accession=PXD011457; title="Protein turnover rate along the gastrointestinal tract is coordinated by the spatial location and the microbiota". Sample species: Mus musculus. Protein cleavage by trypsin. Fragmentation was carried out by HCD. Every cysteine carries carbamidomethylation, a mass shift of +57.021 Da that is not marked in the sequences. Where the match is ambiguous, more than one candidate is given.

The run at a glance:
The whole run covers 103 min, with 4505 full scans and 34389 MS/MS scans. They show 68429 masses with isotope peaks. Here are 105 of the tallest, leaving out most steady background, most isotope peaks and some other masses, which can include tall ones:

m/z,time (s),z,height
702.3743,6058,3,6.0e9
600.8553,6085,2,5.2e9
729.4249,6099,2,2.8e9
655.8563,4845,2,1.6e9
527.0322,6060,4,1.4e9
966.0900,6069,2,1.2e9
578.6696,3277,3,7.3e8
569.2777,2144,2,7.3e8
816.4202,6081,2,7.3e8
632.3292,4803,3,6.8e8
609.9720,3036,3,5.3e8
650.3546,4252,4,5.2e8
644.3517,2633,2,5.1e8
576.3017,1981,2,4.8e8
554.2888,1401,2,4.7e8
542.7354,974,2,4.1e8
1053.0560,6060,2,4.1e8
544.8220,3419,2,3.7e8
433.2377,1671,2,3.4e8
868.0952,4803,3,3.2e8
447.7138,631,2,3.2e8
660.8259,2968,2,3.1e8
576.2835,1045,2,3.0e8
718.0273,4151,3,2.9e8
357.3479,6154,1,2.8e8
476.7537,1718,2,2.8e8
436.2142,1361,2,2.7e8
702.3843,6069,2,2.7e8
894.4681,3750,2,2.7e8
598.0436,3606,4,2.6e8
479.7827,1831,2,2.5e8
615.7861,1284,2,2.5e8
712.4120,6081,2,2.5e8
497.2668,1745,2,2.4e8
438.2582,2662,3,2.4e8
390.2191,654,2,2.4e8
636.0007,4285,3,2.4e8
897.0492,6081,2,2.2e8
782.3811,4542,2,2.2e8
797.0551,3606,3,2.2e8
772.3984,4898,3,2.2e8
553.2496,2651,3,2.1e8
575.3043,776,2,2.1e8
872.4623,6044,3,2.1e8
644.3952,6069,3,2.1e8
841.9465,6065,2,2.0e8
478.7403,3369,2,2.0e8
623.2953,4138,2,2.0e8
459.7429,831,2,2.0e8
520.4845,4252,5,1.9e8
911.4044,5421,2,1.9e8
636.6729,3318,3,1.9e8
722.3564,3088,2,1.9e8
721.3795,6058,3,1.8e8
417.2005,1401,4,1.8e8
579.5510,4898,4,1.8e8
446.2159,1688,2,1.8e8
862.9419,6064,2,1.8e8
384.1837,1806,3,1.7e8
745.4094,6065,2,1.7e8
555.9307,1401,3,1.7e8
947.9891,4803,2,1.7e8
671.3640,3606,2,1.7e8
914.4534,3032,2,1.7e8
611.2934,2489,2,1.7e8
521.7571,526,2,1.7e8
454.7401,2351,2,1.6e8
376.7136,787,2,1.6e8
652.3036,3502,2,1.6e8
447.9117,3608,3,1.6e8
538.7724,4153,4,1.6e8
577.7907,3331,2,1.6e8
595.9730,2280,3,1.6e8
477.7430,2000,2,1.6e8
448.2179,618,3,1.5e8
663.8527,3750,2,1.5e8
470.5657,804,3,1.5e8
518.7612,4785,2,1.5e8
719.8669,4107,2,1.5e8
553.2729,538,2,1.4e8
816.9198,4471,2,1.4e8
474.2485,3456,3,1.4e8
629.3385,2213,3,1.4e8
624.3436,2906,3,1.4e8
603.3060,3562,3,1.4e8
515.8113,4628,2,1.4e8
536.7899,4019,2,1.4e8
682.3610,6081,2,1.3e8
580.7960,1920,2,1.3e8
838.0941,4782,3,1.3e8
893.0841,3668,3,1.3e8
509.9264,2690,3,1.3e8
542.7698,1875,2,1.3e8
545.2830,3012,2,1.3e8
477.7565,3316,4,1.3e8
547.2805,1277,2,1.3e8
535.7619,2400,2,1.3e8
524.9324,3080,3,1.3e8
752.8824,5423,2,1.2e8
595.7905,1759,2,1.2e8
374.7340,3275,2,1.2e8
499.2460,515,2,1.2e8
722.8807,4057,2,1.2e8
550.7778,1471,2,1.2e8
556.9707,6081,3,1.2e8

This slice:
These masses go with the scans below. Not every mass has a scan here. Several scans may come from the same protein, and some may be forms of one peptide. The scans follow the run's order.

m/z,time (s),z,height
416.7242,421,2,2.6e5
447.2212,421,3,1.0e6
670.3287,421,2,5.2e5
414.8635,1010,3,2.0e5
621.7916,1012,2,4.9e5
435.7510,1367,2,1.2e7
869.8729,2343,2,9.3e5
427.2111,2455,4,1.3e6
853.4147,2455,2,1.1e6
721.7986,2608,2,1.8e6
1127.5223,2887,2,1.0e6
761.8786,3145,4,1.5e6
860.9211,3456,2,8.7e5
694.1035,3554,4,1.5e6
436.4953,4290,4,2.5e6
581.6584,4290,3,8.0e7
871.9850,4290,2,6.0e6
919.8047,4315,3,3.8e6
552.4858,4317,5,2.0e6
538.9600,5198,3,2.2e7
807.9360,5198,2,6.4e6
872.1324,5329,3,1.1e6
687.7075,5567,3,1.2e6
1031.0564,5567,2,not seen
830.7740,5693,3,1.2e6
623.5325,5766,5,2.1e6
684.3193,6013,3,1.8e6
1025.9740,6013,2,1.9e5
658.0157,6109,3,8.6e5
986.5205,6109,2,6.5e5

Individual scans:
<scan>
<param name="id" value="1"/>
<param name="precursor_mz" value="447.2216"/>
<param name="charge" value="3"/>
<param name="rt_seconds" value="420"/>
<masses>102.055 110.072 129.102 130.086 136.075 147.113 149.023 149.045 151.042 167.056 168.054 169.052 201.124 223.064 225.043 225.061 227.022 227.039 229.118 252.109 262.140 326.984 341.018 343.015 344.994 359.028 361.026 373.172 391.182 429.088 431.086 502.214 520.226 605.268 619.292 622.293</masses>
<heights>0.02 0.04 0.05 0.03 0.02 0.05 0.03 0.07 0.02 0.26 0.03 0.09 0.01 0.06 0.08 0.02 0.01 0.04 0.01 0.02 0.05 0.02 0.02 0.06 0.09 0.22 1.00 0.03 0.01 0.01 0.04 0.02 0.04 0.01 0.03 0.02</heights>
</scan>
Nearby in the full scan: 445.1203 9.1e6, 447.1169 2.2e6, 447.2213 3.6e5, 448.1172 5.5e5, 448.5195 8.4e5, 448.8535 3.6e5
Putative peptide: LNHQEVVEEDK [0.90]
From: Pre-mRNA-splicing factor SYF2 (Syf2, Q9D198)
Matched peaks: y1 at 147.11; y2 at 262.14; y3 at 391.18; y4 at 520.23; y5 at 619.29; b5 at 622.29; y1-H2O at 129.10; y1-NH3 at 130.09; y3-H2O at 373.17; y4-H2O at 502.21; b5-NH3 at 605.27; immonium E at 102.06; immonium H at 110.07

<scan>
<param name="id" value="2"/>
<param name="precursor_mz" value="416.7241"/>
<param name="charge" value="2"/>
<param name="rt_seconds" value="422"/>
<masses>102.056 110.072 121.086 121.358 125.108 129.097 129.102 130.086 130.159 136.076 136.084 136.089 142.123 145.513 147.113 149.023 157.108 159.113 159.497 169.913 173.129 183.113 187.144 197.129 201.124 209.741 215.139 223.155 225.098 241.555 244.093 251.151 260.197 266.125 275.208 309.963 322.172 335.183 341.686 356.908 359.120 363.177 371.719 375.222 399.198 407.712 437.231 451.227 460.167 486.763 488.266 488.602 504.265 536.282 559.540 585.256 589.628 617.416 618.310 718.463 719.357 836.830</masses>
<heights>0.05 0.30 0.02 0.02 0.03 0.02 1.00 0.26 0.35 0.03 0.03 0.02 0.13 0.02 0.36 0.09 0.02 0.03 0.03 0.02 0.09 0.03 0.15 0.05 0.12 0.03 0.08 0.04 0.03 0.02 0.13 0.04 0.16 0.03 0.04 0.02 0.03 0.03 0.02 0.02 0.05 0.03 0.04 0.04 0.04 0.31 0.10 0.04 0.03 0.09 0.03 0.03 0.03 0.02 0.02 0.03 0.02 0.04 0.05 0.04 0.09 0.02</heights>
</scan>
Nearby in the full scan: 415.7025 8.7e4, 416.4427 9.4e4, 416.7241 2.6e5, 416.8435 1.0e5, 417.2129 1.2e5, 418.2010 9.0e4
Putative peptide: LTNEDIK [0.99]
From: CDKN2A-interacting protein (Cdkn2aip, Q8BI72)
Matched peaks: y1 at 147.11; y2 at 260.20; y3 at 375.22; y4 at 504.27; y5 at 618.31; y6 at 719.36; b2 at 215.14; y1-H2O at 129.10; y1-NH3 at 130.09; b2-H2O at 197.13; a2 at 187.14; int. NED at 359.12; int. TNED at 460.17; immonium E at 102.06

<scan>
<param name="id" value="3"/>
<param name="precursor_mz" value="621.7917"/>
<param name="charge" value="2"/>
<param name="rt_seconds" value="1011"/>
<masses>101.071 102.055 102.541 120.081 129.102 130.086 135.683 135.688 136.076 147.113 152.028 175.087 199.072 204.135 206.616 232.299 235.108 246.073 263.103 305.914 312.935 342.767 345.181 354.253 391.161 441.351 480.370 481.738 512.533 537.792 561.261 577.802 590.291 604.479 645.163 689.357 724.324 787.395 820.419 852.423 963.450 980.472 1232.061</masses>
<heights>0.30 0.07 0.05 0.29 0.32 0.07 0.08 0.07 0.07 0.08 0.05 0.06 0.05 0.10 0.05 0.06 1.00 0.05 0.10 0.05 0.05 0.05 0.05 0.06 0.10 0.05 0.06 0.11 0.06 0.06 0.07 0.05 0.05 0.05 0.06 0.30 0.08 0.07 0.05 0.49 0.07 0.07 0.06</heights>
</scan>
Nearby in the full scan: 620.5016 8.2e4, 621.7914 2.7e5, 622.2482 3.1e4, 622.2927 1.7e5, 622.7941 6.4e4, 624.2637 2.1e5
Putative peptide: DFQYVDRDGK [0.99]
From: Epsin-1 (Epn1, Q80VP1)
Matched peaks: y1 at 147.11; y2 at 204.14; y5 at 590.29; y6 at 689.36; y6^2 at 345.18; y7 at 852.42; y8 at 980.47; b2 at 263.10; b3 at 391.16; y1-H2O at 129.10; y1-NH3 at 130.09; y8-NH3 at 963.45; y8-H2O^2 at 481.74; a2 at 235.11; immonium Q at 101.07; immonium F at 120.08; immonium Y at 136.08

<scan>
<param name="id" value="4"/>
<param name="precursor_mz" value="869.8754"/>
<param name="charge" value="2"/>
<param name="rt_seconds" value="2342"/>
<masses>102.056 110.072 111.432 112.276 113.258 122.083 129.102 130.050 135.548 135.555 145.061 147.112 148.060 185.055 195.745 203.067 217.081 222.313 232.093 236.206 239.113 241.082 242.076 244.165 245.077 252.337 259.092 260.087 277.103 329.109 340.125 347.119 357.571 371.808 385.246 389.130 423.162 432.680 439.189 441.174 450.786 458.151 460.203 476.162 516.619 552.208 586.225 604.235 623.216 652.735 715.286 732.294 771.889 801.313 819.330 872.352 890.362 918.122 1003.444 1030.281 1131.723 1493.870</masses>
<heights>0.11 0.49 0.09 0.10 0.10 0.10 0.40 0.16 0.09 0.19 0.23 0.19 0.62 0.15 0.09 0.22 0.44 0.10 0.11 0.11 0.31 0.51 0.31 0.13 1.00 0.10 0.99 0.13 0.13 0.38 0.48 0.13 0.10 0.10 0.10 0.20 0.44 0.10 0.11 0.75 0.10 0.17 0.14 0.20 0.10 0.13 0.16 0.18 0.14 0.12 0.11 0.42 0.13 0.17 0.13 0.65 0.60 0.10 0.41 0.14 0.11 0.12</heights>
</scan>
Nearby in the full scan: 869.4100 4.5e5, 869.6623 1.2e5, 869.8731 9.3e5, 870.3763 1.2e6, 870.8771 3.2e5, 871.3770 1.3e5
Putative peptide: SDHTYQSALLSGSDEE [0.99]
From: Transmembrane protein 45B (Tmem45b, Q8VCZ2)
Matched peaks: y1 at 148.06; y2 at 277.10; y6 at 623.22; b2 at 203.07; b3 at 340.13; b4 at 441.17; b5 at 604.24; b6 at 732.29; b7 at 819.33; b8 at 890.36; b9 at 1003.44; y1-H2O at 130.05; y2-H2O at 259.09; b2-H2O at 185.06; b4-H2O at 423.16; b5-H2O at 586.23; b7-H2O at 801.31; b8-H2O at 872.35; int. SG at 145.06; int. DE-CO at 217.08; int. SGS at 232.09; int. HT at 239.11; int. GSD-H2O at 242.08; int. DE at 245.08; int. GSD at 260.09; int. SGSD at 347.12; int. SALL at 385.25; int. GSDE at 389.13; immonium E at 102.06; immonium H at 110.07

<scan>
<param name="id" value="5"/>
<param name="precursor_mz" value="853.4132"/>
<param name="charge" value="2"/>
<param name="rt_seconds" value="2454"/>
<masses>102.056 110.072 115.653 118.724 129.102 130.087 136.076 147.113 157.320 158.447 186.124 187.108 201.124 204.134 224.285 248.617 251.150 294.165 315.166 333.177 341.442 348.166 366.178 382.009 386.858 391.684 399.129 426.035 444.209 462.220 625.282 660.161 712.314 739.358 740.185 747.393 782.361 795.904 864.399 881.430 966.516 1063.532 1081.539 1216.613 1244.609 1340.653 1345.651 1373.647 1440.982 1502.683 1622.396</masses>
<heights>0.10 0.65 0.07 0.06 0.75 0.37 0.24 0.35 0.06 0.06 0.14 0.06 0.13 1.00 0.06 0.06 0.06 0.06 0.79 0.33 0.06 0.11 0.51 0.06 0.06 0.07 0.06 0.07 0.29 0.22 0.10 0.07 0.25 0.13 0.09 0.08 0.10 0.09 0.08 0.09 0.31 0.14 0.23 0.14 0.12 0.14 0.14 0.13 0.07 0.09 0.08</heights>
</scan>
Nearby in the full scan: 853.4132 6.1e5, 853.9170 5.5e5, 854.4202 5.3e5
Putative peptide: DLHMERVISYEEGK [0.99]
From: GTP-binding protein Rheb (Rheb, Q921J2)
Matched peaks: y1 at 147.11; y2 at 204.13; y3 at 333.18; y4 at 462.22; y5 at 625.28; y6 at 712.31; y11 at 1340.65; y12^2 at 739.36; y13^2 at 795.90; b3 at 366.18; b6 at 782.36; b7 at 881.43; b9 at 1081.54; b10 at 1244.61; b11 at 1373.65; b12 at 1502.68; y1-H2O at 129.10; y1-NH3 at 130.09; y2-H2O at 186.12; y2-NH3 at 187.11; y3-H2O at 315.17; y4-H2O at 444.21; b3-H2O at 348.17; b7-NH3 at 864.40; b9-H2O at 1063.53; a2 at 201.12; a10 at 1216.61; a11 at 1345.65; int. LH at 251.15; immonium E at 102.06; immonium H at 110.07; immonium Y at 136.08

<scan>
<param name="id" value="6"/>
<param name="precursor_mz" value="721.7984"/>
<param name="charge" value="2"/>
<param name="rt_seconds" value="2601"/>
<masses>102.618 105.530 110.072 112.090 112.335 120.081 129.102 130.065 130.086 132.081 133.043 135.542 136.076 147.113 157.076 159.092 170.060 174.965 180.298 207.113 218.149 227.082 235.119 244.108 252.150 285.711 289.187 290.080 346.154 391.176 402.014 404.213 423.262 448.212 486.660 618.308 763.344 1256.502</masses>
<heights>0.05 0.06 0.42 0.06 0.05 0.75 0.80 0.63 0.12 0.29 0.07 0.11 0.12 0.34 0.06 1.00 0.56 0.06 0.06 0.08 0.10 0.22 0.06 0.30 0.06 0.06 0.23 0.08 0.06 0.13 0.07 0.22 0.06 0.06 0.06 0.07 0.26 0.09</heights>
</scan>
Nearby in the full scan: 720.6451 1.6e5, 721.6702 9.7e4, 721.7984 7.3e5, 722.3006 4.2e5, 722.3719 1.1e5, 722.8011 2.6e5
Putative peptide: WGFCETEEDAAK [0.99]
From: Protein sel-1 homolog 1 (Sel1l, Q9Z2G6)
Matched peaks: y1 at 147.11; y2 at 218.15; y3 at 289.19; y4 at 404.21; y7 at 763.34; y11 at 1256.50; b2 at 244.11; b3 at 391.18; y1-H2O at 129.10; y1-NH3 at 130.09; int. CE at 290.08; immonium F at 120.08; immonium C(cam) at 133.04; immonium W at 159.09

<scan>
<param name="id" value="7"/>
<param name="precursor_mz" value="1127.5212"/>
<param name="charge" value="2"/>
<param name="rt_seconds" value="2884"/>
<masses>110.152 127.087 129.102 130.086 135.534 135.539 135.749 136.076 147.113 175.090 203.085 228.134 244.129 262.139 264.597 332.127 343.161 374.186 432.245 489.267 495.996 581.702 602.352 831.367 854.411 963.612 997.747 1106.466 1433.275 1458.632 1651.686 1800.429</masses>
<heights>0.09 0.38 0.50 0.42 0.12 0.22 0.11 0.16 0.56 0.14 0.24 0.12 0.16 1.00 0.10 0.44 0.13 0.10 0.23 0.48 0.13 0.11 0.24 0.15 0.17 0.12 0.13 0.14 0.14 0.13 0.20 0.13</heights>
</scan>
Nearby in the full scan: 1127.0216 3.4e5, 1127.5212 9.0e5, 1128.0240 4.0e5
Putative peptide: unassigned

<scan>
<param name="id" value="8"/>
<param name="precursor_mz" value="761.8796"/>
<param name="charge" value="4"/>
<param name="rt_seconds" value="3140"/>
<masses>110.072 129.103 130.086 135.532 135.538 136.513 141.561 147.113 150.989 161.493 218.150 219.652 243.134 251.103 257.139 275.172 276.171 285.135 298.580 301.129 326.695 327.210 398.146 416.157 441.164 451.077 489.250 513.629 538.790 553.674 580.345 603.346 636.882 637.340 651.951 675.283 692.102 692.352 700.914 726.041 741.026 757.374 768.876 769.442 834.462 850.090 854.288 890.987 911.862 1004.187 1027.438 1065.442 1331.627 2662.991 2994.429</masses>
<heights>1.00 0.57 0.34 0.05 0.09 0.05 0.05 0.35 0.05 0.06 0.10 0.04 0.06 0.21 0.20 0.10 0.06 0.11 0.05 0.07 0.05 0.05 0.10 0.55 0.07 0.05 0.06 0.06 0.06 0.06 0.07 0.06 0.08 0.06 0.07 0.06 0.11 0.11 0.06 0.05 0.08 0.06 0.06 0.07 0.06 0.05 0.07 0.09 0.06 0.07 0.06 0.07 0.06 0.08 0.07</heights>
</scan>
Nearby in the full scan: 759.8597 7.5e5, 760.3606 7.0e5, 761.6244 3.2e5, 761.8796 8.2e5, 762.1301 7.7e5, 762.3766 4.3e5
Putative peptide: DYHFKVDNDENEHQLSLRTVSLGAGAK selected as M+1 [0.90]
From: Nucleophosmin (Npm1, Q61937)
Matched peaks: y1 at 147.11; y2 at 218.15; y3 at 275.17; y7 at 603.35; y12^2 at 580.35; y13^2 at 636.88; y14^2 at 700.91; y15^2 at 769.44; y17^2 at 890.99; y18^3 at 637.34; y25^4 at 692.10; b3 at 416.16; y1-H2O at 129.10; y1-NH3 at 130.09; b3-H2O at 398.15; a2 at 251.10; p-NH3^4 at 757.37; int. HF-CO at 257.14; int. FK at 276.17; int. HF at 285.14; int. YH at 301.13; immonium H at 110.07; y25^4 isotope at 692.35

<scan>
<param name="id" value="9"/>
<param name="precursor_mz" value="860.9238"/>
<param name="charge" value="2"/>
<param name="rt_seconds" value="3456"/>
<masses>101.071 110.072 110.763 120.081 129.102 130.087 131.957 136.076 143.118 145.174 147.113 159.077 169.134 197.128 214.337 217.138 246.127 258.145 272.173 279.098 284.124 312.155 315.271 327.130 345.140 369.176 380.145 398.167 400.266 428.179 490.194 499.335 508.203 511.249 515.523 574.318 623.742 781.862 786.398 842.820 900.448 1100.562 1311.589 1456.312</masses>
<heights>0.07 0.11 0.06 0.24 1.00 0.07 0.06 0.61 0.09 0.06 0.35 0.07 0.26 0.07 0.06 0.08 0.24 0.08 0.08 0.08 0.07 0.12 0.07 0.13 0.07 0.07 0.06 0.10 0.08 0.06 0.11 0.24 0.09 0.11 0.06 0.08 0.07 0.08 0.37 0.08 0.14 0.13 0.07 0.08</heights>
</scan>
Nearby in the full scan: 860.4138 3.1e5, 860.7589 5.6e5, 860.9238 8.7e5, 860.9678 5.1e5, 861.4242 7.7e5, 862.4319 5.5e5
Putative peptide: GTYDAISLNPDNAIEK [0.90]
From: EEF1A lysine methyltransferase 2 (Eef1akmt2, Q9D853)
Matched peaks: y1 at 147.11; y5 at 574.32; y7 at 786.40; y8 at 900.45; y10 at 1100.56; b2 at 159.08; b5 at 508.20; y1-H2O at 129.10; y1-NH3 at 130.09; y2-H2O at 258.15; b5-H2O at 490.19; int. NPD at 327.13; int. TYD at 380.15; int. PDNA at 398.17; int. PDNAI at 511.25; immonium Y at 136.08

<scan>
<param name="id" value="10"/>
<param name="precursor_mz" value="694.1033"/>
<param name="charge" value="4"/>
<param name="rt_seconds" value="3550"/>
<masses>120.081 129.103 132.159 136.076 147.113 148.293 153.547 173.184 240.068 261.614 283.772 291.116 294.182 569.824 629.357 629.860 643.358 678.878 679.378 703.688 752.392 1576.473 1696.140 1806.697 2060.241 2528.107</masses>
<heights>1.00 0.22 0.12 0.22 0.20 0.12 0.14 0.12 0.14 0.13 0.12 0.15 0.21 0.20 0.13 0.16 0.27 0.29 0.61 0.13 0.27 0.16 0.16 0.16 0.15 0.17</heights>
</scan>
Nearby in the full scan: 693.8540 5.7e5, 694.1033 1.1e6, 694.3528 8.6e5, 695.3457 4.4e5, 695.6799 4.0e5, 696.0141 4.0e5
Putative peptide: KRPQRATSNVFAM(ox)FDQSQIQEFK selected as M+1 [0.90]
From: Myosin regulatory light chain 12B (Myl12b, Q3THE2) (or a close relative)
Matched peaks: y1 at 147.11; y2 at 294.18; b10^2 at 569.82; b11^2 at 643.36; b12^2 at 678.88; b13^2 at 752.39; b18^3 at 703.69; y1-H2O at 129.10; immonium F at 120.08; b12^2 isotope at 679.38

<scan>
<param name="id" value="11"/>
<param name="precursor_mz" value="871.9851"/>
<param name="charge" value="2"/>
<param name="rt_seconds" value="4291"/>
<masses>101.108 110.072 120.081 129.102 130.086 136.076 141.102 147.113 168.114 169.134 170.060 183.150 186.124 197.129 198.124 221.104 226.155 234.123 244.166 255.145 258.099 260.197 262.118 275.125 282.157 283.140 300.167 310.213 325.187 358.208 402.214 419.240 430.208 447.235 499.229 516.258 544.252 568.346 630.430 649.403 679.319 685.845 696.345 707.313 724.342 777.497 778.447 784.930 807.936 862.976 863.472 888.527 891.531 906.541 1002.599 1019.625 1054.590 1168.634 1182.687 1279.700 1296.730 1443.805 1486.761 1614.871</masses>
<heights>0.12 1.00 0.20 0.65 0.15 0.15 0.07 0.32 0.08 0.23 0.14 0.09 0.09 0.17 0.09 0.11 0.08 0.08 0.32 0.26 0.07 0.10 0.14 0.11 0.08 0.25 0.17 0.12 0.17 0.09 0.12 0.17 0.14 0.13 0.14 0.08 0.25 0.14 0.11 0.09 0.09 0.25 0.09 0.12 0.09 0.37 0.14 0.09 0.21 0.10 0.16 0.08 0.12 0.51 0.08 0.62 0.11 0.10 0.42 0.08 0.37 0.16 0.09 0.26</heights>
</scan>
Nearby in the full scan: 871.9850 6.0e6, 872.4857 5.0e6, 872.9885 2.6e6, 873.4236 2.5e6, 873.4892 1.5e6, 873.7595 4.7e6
Putative peptide: KGNFNYIEFTRILK [0.99]
From: Myosin regulatory light chain 12B (Myl12b, Q3THE2)
Matched peaks: y1 at 147.11; y2 at 260.20; y5 at 630.43; y6 at 777.50; y7 at 906.54; y8 at 1019.63; y9 at 1182.69; y10 at 1296.73; y11 at 1443.81; y13 at 1614.87; y13^2 at 807.94; b2 at 186.12; b3 at 300.17; b4 at 447.24; b6 at 724.34; b11^2 at 685.85; y1-H2O at 129.10; y1-NH3 at 130.09; y7-H2O at 888.53; y8-NH3 at 1002.60; y10-NH3 at 1279.70; b2-H2O at 168.11; b3-H2O at 282.16; b3-NH3 at 283.14; b4-NH3 at 430.21; b5-NH3 at 544.25; b6-NH3 at 707.31; a1 at 101.11; a4 at 419.24; a6 at 696.35; p-H2O^2 at 862.98; p-NH3^2 at 863.47; int. NF-CO at 234.12; int. NF at 262.12; immonium F at 120.08; immonium Y at 136.08

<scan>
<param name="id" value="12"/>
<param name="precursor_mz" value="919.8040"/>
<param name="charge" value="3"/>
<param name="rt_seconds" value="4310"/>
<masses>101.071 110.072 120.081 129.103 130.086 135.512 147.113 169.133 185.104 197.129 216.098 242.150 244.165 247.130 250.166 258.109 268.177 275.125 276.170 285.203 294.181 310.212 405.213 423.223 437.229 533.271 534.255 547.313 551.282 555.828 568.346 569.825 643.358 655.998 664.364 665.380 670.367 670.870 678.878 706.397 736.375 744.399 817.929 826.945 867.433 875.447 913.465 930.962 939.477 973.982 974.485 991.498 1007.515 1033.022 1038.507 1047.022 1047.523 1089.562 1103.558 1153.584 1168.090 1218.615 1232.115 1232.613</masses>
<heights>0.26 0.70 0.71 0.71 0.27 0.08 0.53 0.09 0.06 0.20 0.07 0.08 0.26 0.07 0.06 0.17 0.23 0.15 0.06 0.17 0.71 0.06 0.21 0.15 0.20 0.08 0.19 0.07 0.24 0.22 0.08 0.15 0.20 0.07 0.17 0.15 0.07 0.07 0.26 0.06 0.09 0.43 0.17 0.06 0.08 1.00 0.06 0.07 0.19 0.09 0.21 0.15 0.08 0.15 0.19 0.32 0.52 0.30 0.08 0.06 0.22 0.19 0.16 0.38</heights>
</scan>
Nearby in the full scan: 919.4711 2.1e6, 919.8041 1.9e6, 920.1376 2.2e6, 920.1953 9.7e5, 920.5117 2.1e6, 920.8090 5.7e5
Putative peptide: KRPQRATSNVFAMFDQSQIQEFK selected as M+1 [0.99]
From: Myosin regulatory light chain 12B (Myl12b, Q3THE2) (or a close relative)
Matched peaks: y1 at 147.11; y2 at 294.18; y3 at 423.22; y4 at 551.28; y5 at 664.36; y8 at 1007.52; b2 at 285.20; b10^2 at 569.83; b11^2 at 643.36; b12^2 at 678.88; b13^2 at 744.40; b14^2 at 817.93; b15^2 at 875.45; b16^2 at 939.48; b18^2 at 1047.02; b19^2 at 1103.56; b21^2 at 1232.12; y1-H2O at 129.10; y1-NH3 at 130.09; y2-H2O at 276.17; y3-H2O at 405.21; y4-H2O at 533.27; y4-NH3 at 534.26; b2-NH3 at 268.18; b12-NH3^2 at 670.37; b16-NH3^2 at 930.96; b17-H2O^2 at 973.98; b17-NH3^2 at 974.49; b18-NH3^2 at 1038.51; p-H2O^3 at 913.47; int. QS at 216.10; int. QI at 242.15; int. QE at 258.11; immonium Q at 101.07; immonium F at 120.08; b12-NH3^2 isotope at 670.87; b18^2 isotope at 1047.52; b21^2 isotope at 1232.61

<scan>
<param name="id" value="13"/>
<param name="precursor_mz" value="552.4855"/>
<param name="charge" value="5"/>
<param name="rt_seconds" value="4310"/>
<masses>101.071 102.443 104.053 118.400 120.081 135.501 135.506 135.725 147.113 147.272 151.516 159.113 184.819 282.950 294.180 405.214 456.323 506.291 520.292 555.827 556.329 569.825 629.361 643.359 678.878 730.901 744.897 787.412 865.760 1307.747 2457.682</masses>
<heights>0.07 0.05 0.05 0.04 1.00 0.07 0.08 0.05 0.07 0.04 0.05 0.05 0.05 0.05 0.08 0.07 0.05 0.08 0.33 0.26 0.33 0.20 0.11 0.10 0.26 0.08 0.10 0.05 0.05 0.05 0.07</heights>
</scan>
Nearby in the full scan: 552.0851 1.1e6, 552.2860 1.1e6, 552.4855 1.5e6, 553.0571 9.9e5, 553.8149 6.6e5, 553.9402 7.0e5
Putative peptide: KRPQRATSNVFAMFDQSQIQEFK selected as M+2 [0.90]
From: Myosin regulatory light chain 12B (Myl12b, Q3THE2) (or a close relative)
Matched peaks: y1 at 147.11; y2 at 294.18; b9^2 at 520.29; b10^2 at 569.83; b11^2 at 643.36; b12^2 at 678.88; y3-H2O at 405.21; immonium Q at 101.07; immonium M at 104.05; immonium F at 120.08

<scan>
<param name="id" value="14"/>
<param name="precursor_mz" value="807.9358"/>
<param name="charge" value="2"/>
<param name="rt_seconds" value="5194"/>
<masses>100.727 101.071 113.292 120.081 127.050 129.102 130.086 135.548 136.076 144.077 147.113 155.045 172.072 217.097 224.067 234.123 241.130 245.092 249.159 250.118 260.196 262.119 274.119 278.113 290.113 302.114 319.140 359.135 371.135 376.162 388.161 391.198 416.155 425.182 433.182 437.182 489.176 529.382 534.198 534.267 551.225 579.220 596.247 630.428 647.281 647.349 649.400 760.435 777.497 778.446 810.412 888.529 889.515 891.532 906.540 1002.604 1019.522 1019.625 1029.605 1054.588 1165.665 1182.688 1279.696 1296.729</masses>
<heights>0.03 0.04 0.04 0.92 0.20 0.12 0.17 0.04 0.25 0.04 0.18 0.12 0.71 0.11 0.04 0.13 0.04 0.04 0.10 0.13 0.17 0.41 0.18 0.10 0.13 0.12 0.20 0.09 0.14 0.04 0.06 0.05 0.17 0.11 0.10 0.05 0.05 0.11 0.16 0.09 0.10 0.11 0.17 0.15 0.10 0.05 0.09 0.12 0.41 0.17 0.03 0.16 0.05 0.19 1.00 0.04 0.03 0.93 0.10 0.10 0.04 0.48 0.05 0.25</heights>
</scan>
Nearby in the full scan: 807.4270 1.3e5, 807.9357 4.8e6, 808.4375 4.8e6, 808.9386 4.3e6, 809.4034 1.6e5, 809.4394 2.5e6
Relative to scan 11, the neutral mass is about 128.10 Da lighter. Recurring here: scan 11's y1, y2, y5, y6, y7, y8, y9 and y10. Moved by the same mass: that scan's b3 to 172.07 (b2 here), b4 to 319.14 (b3 here), b6 to 596.25 (b5 here).
Putative peptide: GNFNYIEFTRILK [0.99]
From: Myosin regulatory light chain 12B (Myl12b, Q3THE2)
Matched peaks: y1 at 147.11; y2 at 260.20; y4 at 529.38; y5 at 630.43; y6 at 777.50; y7 at 906.54; y8 at 1019.63; y9 at 1182.69; y10 at 1296.73; b2 at 172.07; b3 at 319.14; b4 at 433.18; b5 at 596.25; y1-H2O at 129.10; y1-NH3 at 130.09; y7-H2O at 888.53; y7-NH3 at 889.52; y8-NH3 at 1002.60; y9-NH3 at 1165.67; y10-NH3 at 1279.70; b2-NH3 at 155.05; b3-NH3 at 302.11; b4-NH3 at 416.16; b5-NH3 at 579.22; a2 at 144.08; int. NF-CO at 234.12; int. NY-CO at 250.12; int. NF at 262.12; int. NY at 278.11; int. NFN at 376.16; int. NYI at 391.20; int. FNY at 425.18; int. EFTR at 534.27; immonium F at 120.08; immonium Y at 136.08

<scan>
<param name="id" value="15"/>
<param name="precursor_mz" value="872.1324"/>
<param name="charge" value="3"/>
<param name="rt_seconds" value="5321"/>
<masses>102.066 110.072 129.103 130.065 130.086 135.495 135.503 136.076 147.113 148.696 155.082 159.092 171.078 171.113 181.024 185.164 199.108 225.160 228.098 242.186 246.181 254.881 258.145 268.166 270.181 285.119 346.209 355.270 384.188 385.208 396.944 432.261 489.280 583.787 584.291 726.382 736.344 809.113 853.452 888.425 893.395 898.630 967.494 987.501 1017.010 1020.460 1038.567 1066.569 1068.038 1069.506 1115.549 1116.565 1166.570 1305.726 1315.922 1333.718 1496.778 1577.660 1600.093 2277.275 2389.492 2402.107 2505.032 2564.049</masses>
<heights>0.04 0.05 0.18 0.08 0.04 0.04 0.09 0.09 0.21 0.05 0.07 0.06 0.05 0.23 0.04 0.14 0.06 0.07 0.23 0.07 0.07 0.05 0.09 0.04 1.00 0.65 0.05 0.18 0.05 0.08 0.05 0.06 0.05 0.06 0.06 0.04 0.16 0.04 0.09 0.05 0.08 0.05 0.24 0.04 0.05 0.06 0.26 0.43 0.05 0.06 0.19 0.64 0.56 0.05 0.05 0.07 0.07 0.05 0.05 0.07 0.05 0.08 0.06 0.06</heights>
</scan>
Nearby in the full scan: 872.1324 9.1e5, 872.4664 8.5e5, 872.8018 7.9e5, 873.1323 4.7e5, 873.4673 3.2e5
Putative peptide: LGVIPNTEGRVVNVPGLYCSGWVK [0.90]
From: NADPH:adrenodoxin oxidoreductase, mitochondrial (Fdxr, Q61578)
Matched peaks: y1 at 147.11; y2 at 246.18; y3 at 432.26; y4 at 489.28; y6 at 736.34; y9 at 1069.51; y10 at 1166.57; y10^2 at 583.79; y19^2 at 1068.04; y20^2 at 1116.57; b2 at 171.11; b3 at 270.18; y1-H2O at 129.10; y1-NH3 at 130.09; a3 at 242.19; int. PG at 155.08; int. PGL at 268.17; immonium Y at 136.08; immonium W at 159.09; y10^2 isotope at 584.29

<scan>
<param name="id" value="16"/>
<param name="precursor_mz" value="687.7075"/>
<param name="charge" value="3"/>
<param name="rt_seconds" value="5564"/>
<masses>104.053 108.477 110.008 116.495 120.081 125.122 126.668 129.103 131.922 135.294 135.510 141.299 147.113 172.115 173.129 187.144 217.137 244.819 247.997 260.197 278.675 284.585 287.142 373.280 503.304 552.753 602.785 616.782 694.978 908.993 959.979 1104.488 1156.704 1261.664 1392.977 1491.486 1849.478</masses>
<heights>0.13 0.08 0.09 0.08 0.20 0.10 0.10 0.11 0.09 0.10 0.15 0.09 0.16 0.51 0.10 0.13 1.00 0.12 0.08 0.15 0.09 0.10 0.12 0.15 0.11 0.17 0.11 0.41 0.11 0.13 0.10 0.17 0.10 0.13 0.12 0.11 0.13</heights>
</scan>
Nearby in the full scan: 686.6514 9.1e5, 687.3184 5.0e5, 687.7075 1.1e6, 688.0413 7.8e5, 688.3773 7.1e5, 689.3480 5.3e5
Putative peptide: MIPGFRDLTSDDQIVLLK [0.60]
From: Vitamin D3 receptor (Vdr, P48281), if the peptide is right
Matched peaks: y1 at 147.11; y2 at 260.20; y3 at 373.28; y3^2 at 187.14; y16^2 at 908.99; y1-H2O at 129.10; a2 at 217.14; immonium M at 104.05; immonium F at 120.08

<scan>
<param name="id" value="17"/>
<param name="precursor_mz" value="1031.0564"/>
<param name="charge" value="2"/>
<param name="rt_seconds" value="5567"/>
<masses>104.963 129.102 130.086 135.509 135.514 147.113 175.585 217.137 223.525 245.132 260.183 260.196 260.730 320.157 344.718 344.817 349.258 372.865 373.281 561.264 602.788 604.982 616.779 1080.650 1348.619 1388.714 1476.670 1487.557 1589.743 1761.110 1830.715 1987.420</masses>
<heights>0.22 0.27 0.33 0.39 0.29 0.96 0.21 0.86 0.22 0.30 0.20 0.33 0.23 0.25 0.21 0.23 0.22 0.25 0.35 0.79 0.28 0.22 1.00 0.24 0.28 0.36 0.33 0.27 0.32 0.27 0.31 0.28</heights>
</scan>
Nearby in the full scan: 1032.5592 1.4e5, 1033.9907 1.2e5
Putative peptide: MIPGFRDLTSDDQIVLLK [0.90]
From: Vitamin D3 receptor (Vdr, P48281)
Matched peaks: y1 at 147.11; y2 at 260.20; y3 at 373.28; b2 at 245.13; b12 at 1348.62; b13 at 1476.67; b14 at 1589.74; y1-H2O at 129.10; y1-NH3 at 130.09; a2 at 217.14

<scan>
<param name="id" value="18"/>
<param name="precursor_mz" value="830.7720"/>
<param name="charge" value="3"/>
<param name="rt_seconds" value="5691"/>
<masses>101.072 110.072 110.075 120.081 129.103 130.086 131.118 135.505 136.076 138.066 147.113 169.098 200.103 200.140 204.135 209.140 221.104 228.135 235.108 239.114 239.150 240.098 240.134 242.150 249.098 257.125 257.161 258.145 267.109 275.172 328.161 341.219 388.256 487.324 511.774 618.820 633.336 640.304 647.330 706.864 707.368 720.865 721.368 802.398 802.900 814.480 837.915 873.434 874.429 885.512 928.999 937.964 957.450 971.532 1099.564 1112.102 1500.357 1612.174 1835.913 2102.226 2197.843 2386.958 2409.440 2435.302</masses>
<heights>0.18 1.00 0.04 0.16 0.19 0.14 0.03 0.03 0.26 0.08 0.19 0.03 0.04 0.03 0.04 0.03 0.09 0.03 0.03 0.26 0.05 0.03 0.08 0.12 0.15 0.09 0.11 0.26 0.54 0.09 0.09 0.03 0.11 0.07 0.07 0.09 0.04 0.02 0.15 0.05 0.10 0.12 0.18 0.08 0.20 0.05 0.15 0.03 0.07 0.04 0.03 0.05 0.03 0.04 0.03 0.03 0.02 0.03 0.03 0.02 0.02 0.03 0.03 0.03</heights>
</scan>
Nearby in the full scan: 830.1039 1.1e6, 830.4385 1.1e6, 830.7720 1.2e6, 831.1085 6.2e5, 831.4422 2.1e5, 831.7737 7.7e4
Putative peptide: HEGTGGRTLLVDGFYAAQQVLQK selected as M+2 [0.99]
From: Trimethyllysine dioxygenase, mitochondrial (Tmlhe, Q91ZE0)
Matched peaks: y1 at 147.11; y2 at 275.17; y3 at 388.26; y4 at 487.32; y7 at 814.48; y8 at 885.51; b2 at 267.11; b10^2 at 511.77; b12^2 at 618.82; b13^2 at 647.33; b14^2 at 720.87; b15^2 at 802.40; b16^2 at 837.92; b17^2 at 873.43; y1-H2O at 129.10; y1-NH3 at 130.09; y2-H2O at 257.16; y2-NH3 at 258.15; b2-H2O at 249.10; a2 at 239.11; int. AQ at 200.10; int. QV-CO at 200.14; int. QV at 228.14; int. YA at 235.11; int. LQ at 242.15; int. QQ at 257.13; int. AQQ at 328.16; int. QVL at 341.22; immonium Q at 101.07; immonium H at 110.07; immonium F at 120.08; immonium Y at 136.08; b14^2 isotope at 721.37; b15^2 isotope at 802.90

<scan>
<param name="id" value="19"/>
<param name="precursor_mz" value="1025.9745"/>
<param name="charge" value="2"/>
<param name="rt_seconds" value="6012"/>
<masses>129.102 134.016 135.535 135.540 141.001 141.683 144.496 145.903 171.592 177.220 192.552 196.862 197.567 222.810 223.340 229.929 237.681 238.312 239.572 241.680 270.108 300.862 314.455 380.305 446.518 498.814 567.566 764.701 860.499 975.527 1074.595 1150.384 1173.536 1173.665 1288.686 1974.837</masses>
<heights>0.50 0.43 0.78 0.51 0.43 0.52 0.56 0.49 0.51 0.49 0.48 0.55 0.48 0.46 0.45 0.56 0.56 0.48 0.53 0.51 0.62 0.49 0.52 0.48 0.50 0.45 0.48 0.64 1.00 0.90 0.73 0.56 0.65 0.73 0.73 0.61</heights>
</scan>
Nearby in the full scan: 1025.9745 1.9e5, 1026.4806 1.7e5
Putative peptide: ATDCEGEDVVDMLREAIK [0.90]
From: Hexokinase HKDC1 (Hkdc1, Q91W97)
Matched peaks: y7 at 860.50; y8 at 975.53; y9 at 1074.60; y10 at 1173.67; y11 at 1288.69; y1-H2O at 129.10; b3-H2O at 270.11

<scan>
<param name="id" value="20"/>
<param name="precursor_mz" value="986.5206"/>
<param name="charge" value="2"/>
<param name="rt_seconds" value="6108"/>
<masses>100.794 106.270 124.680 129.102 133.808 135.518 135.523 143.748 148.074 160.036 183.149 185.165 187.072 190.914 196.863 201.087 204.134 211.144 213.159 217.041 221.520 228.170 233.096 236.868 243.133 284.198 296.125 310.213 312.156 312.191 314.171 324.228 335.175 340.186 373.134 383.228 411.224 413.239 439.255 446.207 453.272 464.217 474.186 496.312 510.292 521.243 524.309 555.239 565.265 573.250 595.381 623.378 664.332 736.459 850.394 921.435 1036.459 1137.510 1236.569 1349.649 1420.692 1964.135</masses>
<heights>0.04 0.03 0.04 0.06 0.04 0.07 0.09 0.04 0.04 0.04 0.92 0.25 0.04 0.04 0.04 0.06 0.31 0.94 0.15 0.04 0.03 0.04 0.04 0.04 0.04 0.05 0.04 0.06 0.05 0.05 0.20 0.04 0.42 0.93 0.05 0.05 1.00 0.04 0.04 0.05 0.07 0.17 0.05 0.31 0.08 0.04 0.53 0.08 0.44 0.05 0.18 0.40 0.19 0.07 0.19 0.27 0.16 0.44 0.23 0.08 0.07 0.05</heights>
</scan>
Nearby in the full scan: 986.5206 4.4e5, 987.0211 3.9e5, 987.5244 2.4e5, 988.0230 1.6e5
Putative peptide: VLPLEALVTDAGEVTEMGK [0.99]
From: Stalled ribosome sensor GCN1 (Gcn1, E9PVA8)
Matched peaks: y2 at 204.13; y3 at 335.18; y4 at 464.22; y5 at 565.27; y6 at 664.33; y8 at 850.39; y9 at 921.44; y10 at 1036.46; y11 at 1137.51; y12 at 1236.57; y13 at 1349.65; y14 at 1420.69; b2 at 213.16; b3 at 310.21; b6 at 623.38; b7 at 736.46; y1-H2O at 129.10; y4-H2O at 446.21; a2 at 185.17; a6 at 595.38; int. ALV at 284.20; int. LEA at 314.17; int. LPL at 324.23; int. PLE at 340.19; int. DAGE at 373.13; int. PLEA at 411.22; int. EALV at 413.24; int. LPLE at 453.27; int. PLEAL at 524.31

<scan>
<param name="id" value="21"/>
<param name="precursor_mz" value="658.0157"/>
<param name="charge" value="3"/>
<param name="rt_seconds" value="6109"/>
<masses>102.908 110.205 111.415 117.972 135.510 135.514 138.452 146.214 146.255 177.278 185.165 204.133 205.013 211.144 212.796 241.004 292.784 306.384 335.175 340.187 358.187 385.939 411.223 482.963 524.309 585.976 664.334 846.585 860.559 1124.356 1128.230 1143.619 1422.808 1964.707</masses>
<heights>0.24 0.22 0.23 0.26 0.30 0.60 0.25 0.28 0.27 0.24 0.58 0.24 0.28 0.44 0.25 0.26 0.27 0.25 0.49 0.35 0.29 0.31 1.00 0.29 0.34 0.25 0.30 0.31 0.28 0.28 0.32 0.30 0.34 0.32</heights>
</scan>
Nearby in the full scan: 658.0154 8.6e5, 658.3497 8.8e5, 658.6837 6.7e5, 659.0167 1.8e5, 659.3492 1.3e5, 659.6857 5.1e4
Same neutral mass as scan 20, in a different charge state and at about the same time. The peaks in common include that scan's y2, y3 and y6.
Putative peptide: VLPLEALVTDAGEVTEMGK [0.60]
From: Stalled ribosome sensor GCN1 (Gcn1, E9PVA8), if the peptide is right
Matched peaks: y2 at 204.13; y3 at 335.18; y6 at 664.33; a2 at 185.17

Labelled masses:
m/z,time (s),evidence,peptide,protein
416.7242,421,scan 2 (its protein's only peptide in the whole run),LTNEDIK,Cdkn2aip (rests on one peptide)
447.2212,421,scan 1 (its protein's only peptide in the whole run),LNHQEVVEEDK,Syf2 (rests on one peptide)
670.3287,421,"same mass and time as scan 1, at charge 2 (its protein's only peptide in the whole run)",LNHQEVVEEDK,Syf2 (rests on one peptide)
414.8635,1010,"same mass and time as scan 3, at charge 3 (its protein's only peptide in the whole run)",DFQYVDRDGK,Epn1 (rests on one peptide)
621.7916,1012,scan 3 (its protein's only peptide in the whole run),DFQYVDRDGK,Epn1 (rests on one peptide)
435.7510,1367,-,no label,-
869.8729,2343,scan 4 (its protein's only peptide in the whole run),SDHTYQSALLSGSDEE,Tmem45b (rests on one peptide)
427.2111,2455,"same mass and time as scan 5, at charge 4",DLHMERVISYEEGK,Rheb
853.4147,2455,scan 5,DLHMERVISYEEGK,Rheb
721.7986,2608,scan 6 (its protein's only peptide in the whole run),WGFCETEEDAAK,Sel1l (rests on one peptide)
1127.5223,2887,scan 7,no label,-
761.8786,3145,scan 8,DYHFKVDNDENEHQLSLRTVSLGAGAK selected as M+1,Npm1
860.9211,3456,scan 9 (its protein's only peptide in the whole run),GTYDAISLNPDNAIEK,Eef1akmt2 (rests on one peptide)
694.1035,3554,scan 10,KRPQRATSNVFAM(ox)FDQSQIQEFK selected as M+1,Myl12b (or a close relative)
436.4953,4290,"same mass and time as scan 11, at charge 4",KGNFNYIEFTRILK,Myl12b
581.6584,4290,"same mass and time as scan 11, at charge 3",KGNFNYIEFTRILK,Myl12b
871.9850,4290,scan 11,KGNFNYIEFTRILK,Myl12b
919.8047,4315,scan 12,KRPQRATSNVFAMFDQSQIQEFK selected as M+1,Myl12b (or a close relative)
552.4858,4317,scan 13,KRPQRATSNVFAMFDQSQIQEFK selected as M+2,Myl12b (or a close relative)
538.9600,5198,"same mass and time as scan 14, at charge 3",GNFNYIEFTRILK,Myl12b
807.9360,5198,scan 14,GNFNYIEFTRILK,Myl12b
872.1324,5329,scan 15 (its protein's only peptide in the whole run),LGVIPNTEGRVVNVPGLYCSGWVK,Fdxr (rests on one peptide)
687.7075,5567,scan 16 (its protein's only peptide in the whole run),MIPGFRDLTSDDQIVLLK (uncertain),"Vdr, if the peptide is right (rests on one peptide)"
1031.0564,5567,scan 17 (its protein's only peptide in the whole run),MIPGFRDLTSDDQIVLLK,Vdr (rests on one peptide)
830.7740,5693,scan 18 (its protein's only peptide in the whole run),HEGTGGRTLLVDGFYAAQQVLQK selected as M+2,Tmlhe (rests on one peptide)
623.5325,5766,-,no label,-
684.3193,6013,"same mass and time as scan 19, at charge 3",ATDCEGEDVVDMLREAIK,Hkdc1
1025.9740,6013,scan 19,ATDCEGEDVVDMLREAIK,Hkdc1
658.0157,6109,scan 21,VLPLEALVTDAGEVTEMGK (uncertain),"Gcn1, if the peptide is right"
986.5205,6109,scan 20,VLPLEALVTDAGEVTEMGK,Gcn1

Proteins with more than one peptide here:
- Scans 10, 11, 12, 13 and 14: 3 peptides of Myosin regulatory light chain 12B (Myl12b, Q3THE2). These scans cover residues 13-35 and 151-164 of its 172 residues. 1 of the peptides could also come from a close relative.